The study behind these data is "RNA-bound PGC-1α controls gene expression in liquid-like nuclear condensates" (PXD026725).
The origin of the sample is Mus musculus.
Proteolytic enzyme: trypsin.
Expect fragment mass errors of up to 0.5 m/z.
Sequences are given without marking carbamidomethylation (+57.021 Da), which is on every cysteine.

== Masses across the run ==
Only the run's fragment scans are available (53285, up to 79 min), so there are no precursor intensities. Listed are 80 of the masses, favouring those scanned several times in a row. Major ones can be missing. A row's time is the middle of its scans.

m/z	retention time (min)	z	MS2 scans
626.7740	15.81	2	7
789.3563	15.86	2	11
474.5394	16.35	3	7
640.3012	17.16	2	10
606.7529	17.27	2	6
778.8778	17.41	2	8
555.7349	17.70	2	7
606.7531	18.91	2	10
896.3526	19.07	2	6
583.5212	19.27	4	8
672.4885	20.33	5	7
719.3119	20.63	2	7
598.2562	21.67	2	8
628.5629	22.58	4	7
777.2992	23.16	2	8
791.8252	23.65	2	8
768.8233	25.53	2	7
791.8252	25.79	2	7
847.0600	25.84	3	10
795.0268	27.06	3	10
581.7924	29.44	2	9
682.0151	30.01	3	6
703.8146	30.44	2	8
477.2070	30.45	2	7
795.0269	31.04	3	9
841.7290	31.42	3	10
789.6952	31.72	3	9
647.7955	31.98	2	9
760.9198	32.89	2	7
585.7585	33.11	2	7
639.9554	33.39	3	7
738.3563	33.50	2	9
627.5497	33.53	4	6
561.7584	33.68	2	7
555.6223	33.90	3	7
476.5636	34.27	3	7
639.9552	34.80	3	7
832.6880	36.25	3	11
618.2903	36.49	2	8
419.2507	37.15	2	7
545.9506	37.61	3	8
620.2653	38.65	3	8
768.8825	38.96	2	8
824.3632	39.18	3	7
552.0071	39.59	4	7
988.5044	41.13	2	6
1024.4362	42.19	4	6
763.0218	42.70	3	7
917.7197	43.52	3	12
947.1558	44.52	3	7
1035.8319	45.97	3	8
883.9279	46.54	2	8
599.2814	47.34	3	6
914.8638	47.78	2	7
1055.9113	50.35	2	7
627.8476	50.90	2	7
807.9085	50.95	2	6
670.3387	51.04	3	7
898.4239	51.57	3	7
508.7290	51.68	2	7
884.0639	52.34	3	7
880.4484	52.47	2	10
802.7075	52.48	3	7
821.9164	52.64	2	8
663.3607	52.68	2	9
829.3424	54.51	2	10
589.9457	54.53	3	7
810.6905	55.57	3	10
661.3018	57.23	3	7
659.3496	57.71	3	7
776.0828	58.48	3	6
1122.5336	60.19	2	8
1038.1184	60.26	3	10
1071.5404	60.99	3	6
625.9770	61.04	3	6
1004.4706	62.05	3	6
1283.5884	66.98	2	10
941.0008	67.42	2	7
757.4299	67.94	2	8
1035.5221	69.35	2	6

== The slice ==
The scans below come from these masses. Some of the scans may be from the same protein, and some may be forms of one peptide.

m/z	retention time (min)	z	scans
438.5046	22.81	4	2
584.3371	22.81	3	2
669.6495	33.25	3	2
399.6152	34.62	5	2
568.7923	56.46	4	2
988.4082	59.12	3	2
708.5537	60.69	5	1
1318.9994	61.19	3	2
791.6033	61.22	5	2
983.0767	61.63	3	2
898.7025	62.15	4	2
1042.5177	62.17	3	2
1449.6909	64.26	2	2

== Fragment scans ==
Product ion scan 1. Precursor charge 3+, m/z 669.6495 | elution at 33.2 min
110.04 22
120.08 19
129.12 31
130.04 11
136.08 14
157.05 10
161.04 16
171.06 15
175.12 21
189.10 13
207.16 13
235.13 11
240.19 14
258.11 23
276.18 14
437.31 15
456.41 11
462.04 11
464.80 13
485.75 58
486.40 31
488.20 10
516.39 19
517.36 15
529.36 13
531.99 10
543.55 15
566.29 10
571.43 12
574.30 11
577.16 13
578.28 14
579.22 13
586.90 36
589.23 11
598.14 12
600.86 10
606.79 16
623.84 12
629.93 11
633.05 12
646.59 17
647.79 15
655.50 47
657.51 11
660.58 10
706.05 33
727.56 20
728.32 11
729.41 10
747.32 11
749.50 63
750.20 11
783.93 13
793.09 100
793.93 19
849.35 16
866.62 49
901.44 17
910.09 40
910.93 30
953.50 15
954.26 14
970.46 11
Top candidate: TSSFSSTHSDSRPNPPFR - confident
From: Actin-binding LIM protein 1 (Ablim1, Q8K4G5)
Fragment ions: 793.09: y14++, 749.50: y13++, 485.75: y8++, 866.62: y15++, 655.50: y11++, 910.09: y16++, 586.90: y10++, 706.05: y12++, 258.11: b3-H2O, 110.04: imm(H), 175.12: y1, 727.56: y6, 120.08: imm(F), 516.39: y4, 543.55: y9++, 953.50: y17++ or y8-NH3, 171.06: b2-H2O, 276.18: b3, 189.10: b2, 970.46: y8, 462.04: b9++

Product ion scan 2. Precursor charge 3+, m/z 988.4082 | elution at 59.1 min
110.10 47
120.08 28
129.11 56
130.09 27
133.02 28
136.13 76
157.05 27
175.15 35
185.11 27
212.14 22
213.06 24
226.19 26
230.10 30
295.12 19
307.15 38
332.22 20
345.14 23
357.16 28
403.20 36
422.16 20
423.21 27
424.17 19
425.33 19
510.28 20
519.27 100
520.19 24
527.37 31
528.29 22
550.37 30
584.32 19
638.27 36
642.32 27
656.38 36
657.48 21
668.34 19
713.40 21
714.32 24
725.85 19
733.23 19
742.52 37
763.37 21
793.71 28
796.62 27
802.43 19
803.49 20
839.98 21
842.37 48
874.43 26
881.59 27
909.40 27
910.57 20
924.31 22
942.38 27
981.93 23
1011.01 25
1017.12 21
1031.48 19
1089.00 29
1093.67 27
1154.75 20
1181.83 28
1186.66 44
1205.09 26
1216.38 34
Top candidate: CNQM[Oxidation]FTEGEEMYLQGSTVWHPDCK - likely; or CNQMFTEGEEM[Oxidation]YLQGSTVWHPDCK - unlikely
From: Actin-binding LIM protein 1 (Ablim1, Q8K4G5)
Fragment ions (first sequence): 519.27: y4, 136.13: imm(Y), 129.11: y1-H2O, 842.37: y6, 110.10: imm(H), 1186.66: y10, 307.15: y2, 656.38: y5, 403.20: b3, 550.37: b4, 133.02: a1, 120.08: imm(F), 714.32: y12++, 520.19: y4 isotope, 422.16: y3, 1154.75: b19++

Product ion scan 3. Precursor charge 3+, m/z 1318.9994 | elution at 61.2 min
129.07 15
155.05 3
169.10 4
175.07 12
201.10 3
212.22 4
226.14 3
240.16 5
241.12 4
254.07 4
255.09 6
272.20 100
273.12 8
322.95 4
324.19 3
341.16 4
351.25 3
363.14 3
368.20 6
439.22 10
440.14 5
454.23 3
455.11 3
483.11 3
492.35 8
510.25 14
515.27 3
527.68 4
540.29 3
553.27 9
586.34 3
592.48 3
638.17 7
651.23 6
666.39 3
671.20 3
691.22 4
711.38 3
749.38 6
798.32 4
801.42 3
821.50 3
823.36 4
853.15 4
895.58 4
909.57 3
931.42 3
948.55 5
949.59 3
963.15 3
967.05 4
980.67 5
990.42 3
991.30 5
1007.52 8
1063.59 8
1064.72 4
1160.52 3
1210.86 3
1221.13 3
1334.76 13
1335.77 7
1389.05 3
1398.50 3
Top candidate: FSKFPAAQAPDPNEIPKIETDHWPGPPSLAAVGTDPR picked at isotope +1 - probable
From: Actin-binding LIM protein 1 (Ablim1, Q8K4G5)
Fragment ions: 272.20: y2, 510.25: b4, 1334.76: y14, 175.07: y1, 439.22: b8++, 1063.59: y30-H2O+++ or y30-NH3+++, 492.35: b4-H2O, 1335.77: y14 isotope, 749.38: b7, 948.55: b9, 1160.52: b11, 363.14: b3, 949.59: b9 isotope

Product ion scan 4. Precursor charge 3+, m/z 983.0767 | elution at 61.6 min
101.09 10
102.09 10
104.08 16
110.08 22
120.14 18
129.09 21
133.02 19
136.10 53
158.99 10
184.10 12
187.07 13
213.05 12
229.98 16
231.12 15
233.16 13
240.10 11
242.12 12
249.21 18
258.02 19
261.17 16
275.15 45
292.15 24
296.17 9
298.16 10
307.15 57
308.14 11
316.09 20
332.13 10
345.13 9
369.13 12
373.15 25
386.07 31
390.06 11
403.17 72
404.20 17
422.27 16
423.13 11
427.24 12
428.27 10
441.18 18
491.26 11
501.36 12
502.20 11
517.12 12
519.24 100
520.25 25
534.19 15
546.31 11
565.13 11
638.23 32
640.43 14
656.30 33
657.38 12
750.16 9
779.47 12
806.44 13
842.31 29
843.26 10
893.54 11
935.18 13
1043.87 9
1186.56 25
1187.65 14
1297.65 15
Top candidate: CNQMFTEGEEMYLQGSTVWHPDCK - probable
From: Actin-binding LIM protein 1 (Ablim1, Q8K4G5)
Fragment ions: 519.24: y4, 403.17: b3, 307.15: y2, 136.10: imm(Y), 275.15: b2, 656.30: y5, 386.07: b3-NH3, 842.31: y6, 1186.56: y10, 520.25: y4 isotope, 110.08: imm(H), 129.09: y1-H2O, 133.02: a1, 120.14: imm(F), 422.27: y3, 104.08: imm(M), 534.19: b4, 1187.65: y10 isotope, 657.38: y5 isotope, 843.26: y6 isotope, 158.99: imm(W)

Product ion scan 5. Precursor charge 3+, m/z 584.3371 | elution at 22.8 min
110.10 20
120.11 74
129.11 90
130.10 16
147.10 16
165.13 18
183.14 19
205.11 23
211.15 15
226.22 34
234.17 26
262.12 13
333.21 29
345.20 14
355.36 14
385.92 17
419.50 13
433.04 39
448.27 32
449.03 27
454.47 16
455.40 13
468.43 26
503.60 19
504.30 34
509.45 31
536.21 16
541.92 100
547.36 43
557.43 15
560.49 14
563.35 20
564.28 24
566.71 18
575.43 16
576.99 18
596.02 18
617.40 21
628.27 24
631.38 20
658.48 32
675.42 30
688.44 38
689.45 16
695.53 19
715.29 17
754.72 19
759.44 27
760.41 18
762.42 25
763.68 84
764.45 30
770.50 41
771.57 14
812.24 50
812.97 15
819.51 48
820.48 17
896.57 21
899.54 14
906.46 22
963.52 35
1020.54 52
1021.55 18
Top candidate: KPPIYKQHAALAAQSK - confident
From: Actin-binding LIM protein 1 (Ablim1, Q8K4G5)
Fragment ions: 541.92: y15+++, 129.11: y1-H2O, 763.68: y14++, 812.24: y15++, 688.44: y7, 226.22: b2, 504.30: y5, 658.48: y12++, 509.45: y14+++, 759.44: y8 or b14++, 234.17: y2, 617.40: y6, 896.57: y9, 110.10: imm(H), 695.53: b13++, 576.99: y11++, 689.45: y7 isotope, 147.10: y1

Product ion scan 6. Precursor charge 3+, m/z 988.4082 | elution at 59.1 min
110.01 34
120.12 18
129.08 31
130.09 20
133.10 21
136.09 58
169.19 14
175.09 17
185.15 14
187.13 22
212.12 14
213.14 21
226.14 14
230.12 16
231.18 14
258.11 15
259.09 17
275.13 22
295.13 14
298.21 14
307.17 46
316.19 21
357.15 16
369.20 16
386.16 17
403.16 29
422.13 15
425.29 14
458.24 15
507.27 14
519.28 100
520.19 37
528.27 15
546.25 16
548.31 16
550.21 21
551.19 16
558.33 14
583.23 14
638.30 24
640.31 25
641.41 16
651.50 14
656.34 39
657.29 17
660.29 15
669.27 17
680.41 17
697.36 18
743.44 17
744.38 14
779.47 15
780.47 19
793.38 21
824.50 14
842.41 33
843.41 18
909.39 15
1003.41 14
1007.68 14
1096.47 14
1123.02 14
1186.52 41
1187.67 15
Relative to scan 4, this peptide measures about 15.99 Da heavier. The peaks in common include that scan's b2, b3, y2, y3, y4, y5, y6 and y10. Moved by the same mass: scan 4's b4 to 550.21.
Top candidate: CNQM[Oxidation]FTEGEEMYLQGSTVWHPDCK - probable
From: Actin-binding LIM protein 1 (Ablim1, Q8K4G5)
Fragment ions: 519.28: y4, 136.09: imm(Y), 307.17: y2, 1186.52: y10, 656.34: y5, 520.19: y4 isotope, 110.01: imm(H), 842.41: y6, 129.08: y1-H2O, 403.16: b3, 638.30: y5-H2O, 275.13: b2, 550.21: b4, 133.10: a1, 697.36: b5, 843.41: y6 isotope, 120.12: imm(F), 669.27: a5, 386.16: b3-NH3, 657.29: y5 isotope, 1187.67: y10 isotope, 422.13: y3, 258.11: b2-NH3

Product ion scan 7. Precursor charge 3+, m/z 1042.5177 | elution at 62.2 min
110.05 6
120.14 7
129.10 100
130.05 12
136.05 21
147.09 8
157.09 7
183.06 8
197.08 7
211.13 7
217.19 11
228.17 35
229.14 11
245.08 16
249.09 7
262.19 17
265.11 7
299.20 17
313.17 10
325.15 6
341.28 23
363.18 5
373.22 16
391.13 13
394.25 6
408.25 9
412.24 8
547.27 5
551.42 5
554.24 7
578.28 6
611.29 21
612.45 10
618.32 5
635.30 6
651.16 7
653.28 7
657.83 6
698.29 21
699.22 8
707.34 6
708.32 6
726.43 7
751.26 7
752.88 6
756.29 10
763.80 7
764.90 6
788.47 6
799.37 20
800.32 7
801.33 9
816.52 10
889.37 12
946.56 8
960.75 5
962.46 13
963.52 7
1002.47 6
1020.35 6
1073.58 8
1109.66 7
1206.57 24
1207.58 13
Top candidate: VKAIYDIERPDLITYEPFYTSGYEDK - confident
From: Actin-binding LIM protein 1 (Ablim1, Q8K4G5)
Fragment ions: 129.10: y1-H2O, 228.17: b2, 1206.57: y10, 611.29: y5, 698.29: y6, 136.05: imm(Y), 799.37: y7, 299.20: b3, 262.19: y2, 373.22: y3-H2O, 245.08: y2-NH3, 962.46: y8, 1207.58: y10 isotope, 391.13: y3, 612.45: y5 isotope, 1073.58: b18-H2O++, 699.22: y6 isotope, 147.09: y1, 412.24: b4, 963.52: y8 isotope, 120.14: imm(F), 554.24: y4, 211.13: b2-NH3, 394.25: b4-H2O

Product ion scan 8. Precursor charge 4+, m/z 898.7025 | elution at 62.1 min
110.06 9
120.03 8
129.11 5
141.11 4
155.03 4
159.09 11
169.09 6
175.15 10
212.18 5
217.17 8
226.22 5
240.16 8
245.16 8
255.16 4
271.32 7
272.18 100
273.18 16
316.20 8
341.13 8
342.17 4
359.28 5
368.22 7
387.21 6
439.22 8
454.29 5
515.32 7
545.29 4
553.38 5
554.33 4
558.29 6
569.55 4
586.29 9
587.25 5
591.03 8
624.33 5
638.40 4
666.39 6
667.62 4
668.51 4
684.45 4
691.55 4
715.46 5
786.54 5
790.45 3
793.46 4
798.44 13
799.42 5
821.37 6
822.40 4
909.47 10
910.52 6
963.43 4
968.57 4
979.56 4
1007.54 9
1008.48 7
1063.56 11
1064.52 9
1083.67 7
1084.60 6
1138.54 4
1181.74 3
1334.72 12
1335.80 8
Top candidate: FPAAQAPDPNEIPKIETDHWPGPPSLAAVGTDPR - confident
From: Actin-binding LIM protein 1 (Ablim1, Q8K4G5)
Fragment ions: 272.18: y2, 798.44: b8, 1334.72: y14, 159.09: imm(W), 175.15: y1, 110.06: imm(H), 586.29: b6, 245.16: b2, 591.03: y12++, 1335.80: y14 isotope, 316.20: b3, 217.17: a2, 1083.67: y11, 515.32: b5, 666.39: b7-NH3, 1084.60: y11 isotope, 558.29: a6, 715.46: y7, 799.42: b8 isotope, 359.28: a4, 255.16: y2-NH3, 1138.54: b11, 545.29: y5

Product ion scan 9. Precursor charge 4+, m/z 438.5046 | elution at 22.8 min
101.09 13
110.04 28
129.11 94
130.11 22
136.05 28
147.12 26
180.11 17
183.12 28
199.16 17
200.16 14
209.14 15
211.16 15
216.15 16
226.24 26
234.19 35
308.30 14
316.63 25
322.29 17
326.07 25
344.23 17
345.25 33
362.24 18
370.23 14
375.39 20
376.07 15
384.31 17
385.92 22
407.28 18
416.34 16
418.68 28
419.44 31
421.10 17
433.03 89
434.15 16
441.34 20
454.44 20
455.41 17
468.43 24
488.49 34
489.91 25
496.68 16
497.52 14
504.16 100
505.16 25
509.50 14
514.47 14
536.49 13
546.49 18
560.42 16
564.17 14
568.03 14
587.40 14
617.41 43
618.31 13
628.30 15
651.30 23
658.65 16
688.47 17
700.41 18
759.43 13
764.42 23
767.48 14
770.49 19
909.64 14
The same neutral mass as scan 5, at another charge and at about the same time. Recurring here: that scan's b2, y1, y2, y5, y6, y7 and y12++.
Top candidate: KPPIYKQHAALAAQSK - confident
From: Actin-binding LIM protein 1 (Ablim1, Q8K4G5)
Fragment ions: 504.16: y5, 129.11: y1-H2O, 617.41: y6, 234.19: y2, 136.05: imm(Y), 110.04: imm(H), 226.24: b2, 147.12: y1, 505.16: y5 isotope, 362.24: y3, 344.23: y3-H2O, 688.47: y7, 216.15: y2-H2O, 658.65: y12++, 209.14: b2-NH3, 568.03: b10++ or y11-H2O++, 618.31: y6 isotope, 101.09: a1, 759.43: y8 or b14++

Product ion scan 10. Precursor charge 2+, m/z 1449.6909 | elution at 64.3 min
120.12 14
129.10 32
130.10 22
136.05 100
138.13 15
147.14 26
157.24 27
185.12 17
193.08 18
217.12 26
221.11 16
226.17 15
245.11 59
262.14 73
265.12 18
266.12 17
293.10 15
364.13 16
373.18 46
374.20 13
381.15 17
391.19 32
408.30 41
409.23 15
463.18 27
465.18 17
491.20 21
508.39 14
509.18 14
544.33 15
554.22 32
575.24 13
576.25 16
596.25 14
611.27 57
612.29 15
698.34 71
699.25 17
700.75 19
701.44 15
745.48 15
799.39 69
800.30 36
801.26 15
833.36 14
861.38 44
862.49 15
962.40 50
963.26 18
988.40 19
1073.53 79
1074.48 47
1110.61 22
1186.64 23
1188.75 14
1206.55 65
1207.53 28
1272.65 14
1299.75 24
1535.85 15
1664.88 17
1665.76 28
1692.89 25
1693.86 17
Against scan 7, the neutral mass is about 227.16 Da lighter. Recurring here: that scan's y2, y3, y4, y5, y6, y7, y8 and y10. Moved by the same mass: that scan's b4 to 185.12 (b2 here).
Top candidate: AIYDIERPDLITYEPFYTSGYEDK - confident
From: Actin-binding LIM protein 1 (Ablim1, Q8K4G5)
Fragment ions: 136.05: imm(Y), 1073.53: b9, 262.14: y2, 698.34: y6, 799.39: y7, 1206.55: y10, 245.11: y2-NH3, 611.27: y5, 962.40: y8, 1074.48: b9 isotope, 373.18: y3-H2O, 861.38: b7, 800.30: y7 isotope, 391.19: y3, 554.22: y4, 129.10: y1-H2O, 1207.53: y10 isotope, 157.24: a2, 463.18: b4, 147.14: y1, 1692.89: b14, 1299.75: b11, 1186.64: b10, 963.26: y8 isotope, 1693.86: b14 isotope, 699.25: y6 isotope, 185.12: b2, 1664.88: a14, 576.25: b5, 862.49: b7 isotope, 1535.85: a13, 612.29: y5 isotope, 120.12: imm(F)

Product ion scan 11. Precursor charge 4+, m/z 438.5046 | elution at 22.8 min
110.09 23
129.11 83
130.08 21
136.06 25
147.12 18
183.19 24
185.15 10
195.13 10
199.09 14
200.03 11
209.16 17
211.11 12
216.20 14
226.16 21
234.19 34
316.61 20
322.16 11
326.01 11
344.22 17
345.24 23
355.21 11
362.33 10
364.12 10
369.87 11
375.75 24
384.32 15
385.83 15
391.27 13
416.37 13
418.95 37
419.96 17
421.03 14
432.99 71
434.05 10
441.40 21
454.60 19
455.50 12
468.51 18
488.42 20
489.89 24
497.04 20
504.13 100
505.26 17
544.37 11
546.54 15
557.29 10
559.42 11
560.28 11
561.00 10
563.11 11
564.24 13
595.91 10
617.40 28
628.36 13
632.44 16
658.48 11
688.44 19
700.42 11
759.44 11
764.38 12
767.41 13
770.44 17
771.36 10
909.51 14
Same precursor as scan 9 and at about the same time. The peaks in common include scan 9's b2, y1, y2, y3, y6, y7 and y12++.
Top candidate: KPPIYKQHAALAAQSK - confident
From: Actin-binding LIM protein 1 (Ablim1, Q8K4G5)
Fragment ions: 129.11: y1-H2O, 234.19: y2, 617.40: y6, 136.06: imm(Y), 110.09: imm(H), 226.16: b2, 497.04: b8++, 688.44: y7, 147.12: y1, 344.22: y3-H2O, 209.16: b2-NH3, 759.44: y8 or b14++, 658.48: y12++, 362.33: y3

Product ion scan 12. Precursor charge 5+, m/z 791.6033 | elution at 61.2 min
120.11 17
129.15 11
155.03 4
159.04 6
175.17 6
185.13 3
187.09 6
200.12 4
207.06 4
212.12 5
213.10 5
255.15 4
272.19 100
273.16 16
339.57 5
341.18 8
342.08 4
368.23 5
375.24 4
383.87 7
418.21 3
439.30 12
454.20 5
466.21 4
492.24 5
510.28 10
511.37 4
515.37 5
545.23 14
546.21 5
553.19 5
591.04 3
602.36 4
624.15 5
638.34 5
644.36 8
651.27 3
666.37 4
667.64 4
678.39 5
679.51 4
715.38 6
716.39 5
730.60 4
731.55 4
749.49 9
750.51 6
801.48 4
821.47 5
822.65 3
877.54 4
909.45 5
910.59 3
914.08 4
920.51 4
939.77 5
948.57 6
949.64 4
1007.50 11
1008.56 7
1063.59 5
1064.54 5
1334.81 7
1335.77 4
Compared with scan 8, this peptide measures about 362.20 Da heavier. The peaks in common include scan 8's y1, y2, y5, y7 and y14. Shifted by that mass: that scan's b3 to 678.39 (b6 here), b5 to 877.54 (b8 here), b6 to 948.57 (b9 here).
Top candidate: FSKFPAAQAPDPNEIPKIETDHWPGPPSLAAVGTDPR - probable
From: Actin-binding LIM protein 1 (Ablim1, Q8K4G5)
Fragment ions: 272.19: y2, 120.11: imm(F), 545.23: y5, 439.30: b8++, 510.28: b4, 749.49: b7, 644.36: y6, 1334.81: y14, 715.38: y7, 175.17: y1, 750.51: b7 isotope, 159.04: imm(W), 948.57: b9, 546.21: y5 isotope, 492.24: b4-H2O, 678.39: b6, 375.24: b7++, 511.37: b4 isotope, 949.64: b9 isotope, 255.15: y2-NH3, 207.06: a2, 1335.77: y14 isotope, 877.54: b8

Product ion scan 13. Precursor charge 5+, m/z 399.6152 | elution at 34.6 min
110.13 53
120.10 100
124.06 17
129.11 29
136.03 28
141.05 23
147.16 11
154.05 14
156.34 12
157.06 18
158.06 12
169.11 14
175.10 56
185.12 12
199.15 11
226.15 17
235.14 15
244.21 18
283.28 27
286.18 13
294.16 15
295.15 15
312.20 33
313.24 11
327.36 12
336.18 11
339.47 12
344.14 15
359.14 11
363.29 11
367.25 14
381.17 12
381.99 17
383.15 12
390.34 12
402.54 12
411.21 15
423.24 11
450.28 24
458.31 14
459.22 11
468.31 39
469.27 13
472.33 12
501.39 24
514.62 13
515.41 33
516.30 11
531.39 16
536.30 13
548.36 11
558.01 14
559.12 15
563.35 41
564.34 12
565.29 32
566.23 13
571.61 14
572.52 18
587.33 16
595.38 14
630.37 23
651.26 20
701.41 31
Top candidate: SPQHFHRPELLSPGVHR - confident
From: Actin-binding LIM protein 1 (Ablim1, Q8K4G5)
Fragment ions: 120.10: imm(F), 175.10: y1, 110.13: imm(H), 468.31: y4, 312.20: y2, 565.29: y5, 450.28: b4, 411.21: y3, 294.16: y2-H2O, 566.23: y5 isotope, 469.27: y4 isotope, 185.12: b2, 548.36: y5-NH3

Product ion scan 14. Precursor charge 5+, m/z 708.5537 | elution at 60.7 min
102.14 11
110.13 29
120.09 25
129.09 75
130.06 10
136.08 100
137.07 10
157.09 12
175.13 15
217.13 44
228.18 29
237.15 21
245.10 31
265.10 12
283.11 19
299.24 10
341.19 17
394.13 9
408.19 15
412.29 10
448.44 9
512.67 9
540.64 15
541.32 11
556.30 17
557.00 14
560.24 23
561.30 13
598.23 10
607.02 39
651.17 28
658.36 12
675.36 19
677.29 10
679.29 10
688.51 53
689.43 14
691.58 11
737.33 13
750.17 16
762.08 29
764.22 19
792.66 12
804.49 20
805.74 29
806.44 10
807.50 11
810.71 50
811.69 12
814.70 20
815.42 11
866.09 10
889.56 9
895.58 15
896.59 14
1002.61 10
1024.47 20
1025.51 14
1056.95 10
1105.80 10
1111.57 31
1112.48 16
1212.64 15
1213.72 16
Compared with scan 7, this peptide measures about 413.20 Da heavier. Shared peaks include that scan's b2, b3 and b4. Shifted by that mass: that scan's y1 to 560.24 (y4 here), y2 to 675.36 (y5 here), y3 to 804.49 (y6 here), y5 to 1024.47 (y8 here), y6 to 1111.57 (y9 here).
Top candidate: VKAIYDIERPDLITYEPFYTSGYEDKQER - confident
From: Actin-binding LIM protein 1 (Ablim1, Q8K4G5)
Fragment ions: 136.08: imm(Y), 688.51: y11++, 607.02: y10++, 1111.57: y9, 762.08: y12++, 228.18: b2, 120.09: imm(F), 560.24: y4, 814.70: b14++, 804.49: y6, 1024.47: y8, 675.36: y5, 764.22: b13++, 556.30: y9++, 1112.48: y9 isotope, 175.13: y1, 1212.64: y10, 1025.51: y8 isotope, 157.09: y1-H2O, 658.36: y5-NH3, 299.24: b3, 412.29: b4

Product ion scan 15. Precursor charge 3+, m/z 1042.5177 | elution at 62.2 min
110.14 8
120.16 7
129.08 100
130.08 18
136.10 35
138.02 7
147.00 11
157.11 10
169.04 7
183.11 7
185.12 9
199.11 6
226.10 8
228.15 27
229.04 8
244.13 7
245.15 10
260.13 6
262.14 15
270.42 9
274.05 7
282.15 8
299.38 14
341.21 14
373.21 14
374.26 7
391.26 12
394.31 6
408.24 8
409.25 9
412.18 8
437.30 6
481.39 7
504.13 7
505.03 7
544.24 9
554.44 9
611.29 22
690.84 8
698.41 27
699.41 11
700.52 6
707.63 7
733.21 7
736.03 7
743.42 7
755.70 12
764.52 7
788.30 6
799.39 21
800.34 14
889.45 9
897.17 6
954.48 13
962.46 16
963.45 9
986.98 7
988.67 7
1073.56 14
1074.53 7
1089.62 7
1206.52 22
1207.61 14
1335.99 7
The same precursor as scan 7 and at about the same time. Shared peaks include that scan's y2, y3, y4, y5, y6, y7, y8 and y10.
Top candidate: VKAIYDIERPDLITYEPFYTSGYEDK - confident
From: Actin-binding LIM protein 1 (Ablim1, Q8K4G5)
Fragment ions: 129.08: y1-H2O, 136.10: imm(Y), 698.41: y6, 228.15: b2, 1206.52: y10, 611.29: y5, 799.39: y7, 962.46: y8, 262.14: y2, 299.38: b3, 373.21: y3-H2O, 1207.61: y10 isotope, 1073.56: b18-H2O++, 391.26: y3, 699.41: y6 isotope, 147.00: y1, 245.15: y2-NH3, 554.44: y4, 963.45: y8 isotope, 412.18: b4, 282.15: b3-NH3, 120.16: imm(F), 707.63: b12++, 244.13: y2-H2O, 394.31: b4-H2O

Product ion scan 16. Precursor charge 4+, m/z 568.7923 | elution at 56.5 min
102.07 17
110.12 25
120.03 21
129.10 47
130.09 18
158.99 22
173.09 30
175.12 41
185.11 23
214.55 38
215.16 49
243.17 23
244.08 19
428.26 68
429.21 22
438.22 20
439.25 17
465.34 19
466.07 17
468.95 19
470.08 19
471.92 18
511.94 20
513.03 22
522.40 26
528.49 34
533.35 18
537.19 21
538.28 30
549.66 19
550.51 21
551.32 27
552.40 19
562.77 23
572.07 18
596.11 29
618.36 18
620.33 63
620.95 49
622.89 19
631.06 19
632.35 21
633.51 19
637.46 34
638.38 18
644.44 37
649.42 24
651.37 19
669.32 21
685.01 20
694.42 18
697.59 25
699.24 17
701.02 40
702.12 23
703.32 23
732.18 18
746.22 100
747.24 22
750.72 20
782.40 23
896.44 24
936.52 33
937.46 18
Top candidate: IETDHWPGPPSLAAVGTDPRR - confident
From: Actin-binding LIM protein 1 (Ablim1, Q8K4G5)
Fragment ions: 746.22: y15++, 428.26: y3, 620.33: y12++, 215.16: a2, 175.12: y1, 644.44: y5, 528.49: y10++, 936.52: b8, 596.11: b5, 110.12: imm(H), 697.59: y14++, 782.40: b6, 243.17: b2, 158.99: imm(W), 429.21: y3 isotope, 468.95: b8++, 572.07: y11++, 471.92: y9++, 937.46: b8 isotope

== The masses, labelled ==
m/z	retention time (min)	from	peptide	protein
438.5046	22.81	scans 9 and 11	KPPIYKQHAALAAQSK	Ablim1
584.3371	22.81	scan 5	KPPIYKQHAALAAQSK	Ablim1
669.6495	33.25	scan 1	TSSFSSTHSDSRPNPPFR	Ablim1
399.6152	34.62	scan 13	SPQHFHRPELLSPGVHR	Ablim1
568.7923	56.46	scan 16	IETDHWPGPPSLAAVGTDPRR	Ablim1
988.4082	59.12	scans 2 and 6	CNQM[Oxidation]FTEGEEMYLQGSTVWHPDCK	Ablim1
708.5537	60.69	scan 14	VKAIYDIERPDLITYEPFYTSGYEDKQER	Ablim1
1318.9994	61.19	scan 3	FSKFPAAQAPDPNEIPKIETDHWPGPPSLAAVGTDPR picked at isotope +1	Ablim1
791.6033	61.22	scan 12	FSKFPAAQAPDPNEIPKIETDHWPGPPSLAAVGTDPR	Ablim1
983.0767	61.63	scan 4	CNQMFTEGEEMYLQGSTVWHPDCK	Ablim1
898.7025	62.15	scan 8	FPAAQAPDPNEIPKIETDHWPGPPSLAAVGTDPR	Ablim1
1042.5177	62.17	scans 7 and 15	VKAIYDIERPDLITYEPFYTSGYEDK	Ablim1
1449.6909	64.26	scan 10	AIYDIERPDLITYEPFYTSGYEDK	Ablim1

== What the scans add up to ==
- Scans 1, 2, 3, 4, 5, 6, 7, 8, 9, 10, 11, 12, 13, 14, 15 and 16: 10 peptides of Actin-binding LIM protein 1 (Ablim1, Q8K4G5). These scans cover residues 314-337, 436-464, 517-533, 539-556, 608-623 and 631-668 of its 861 residues.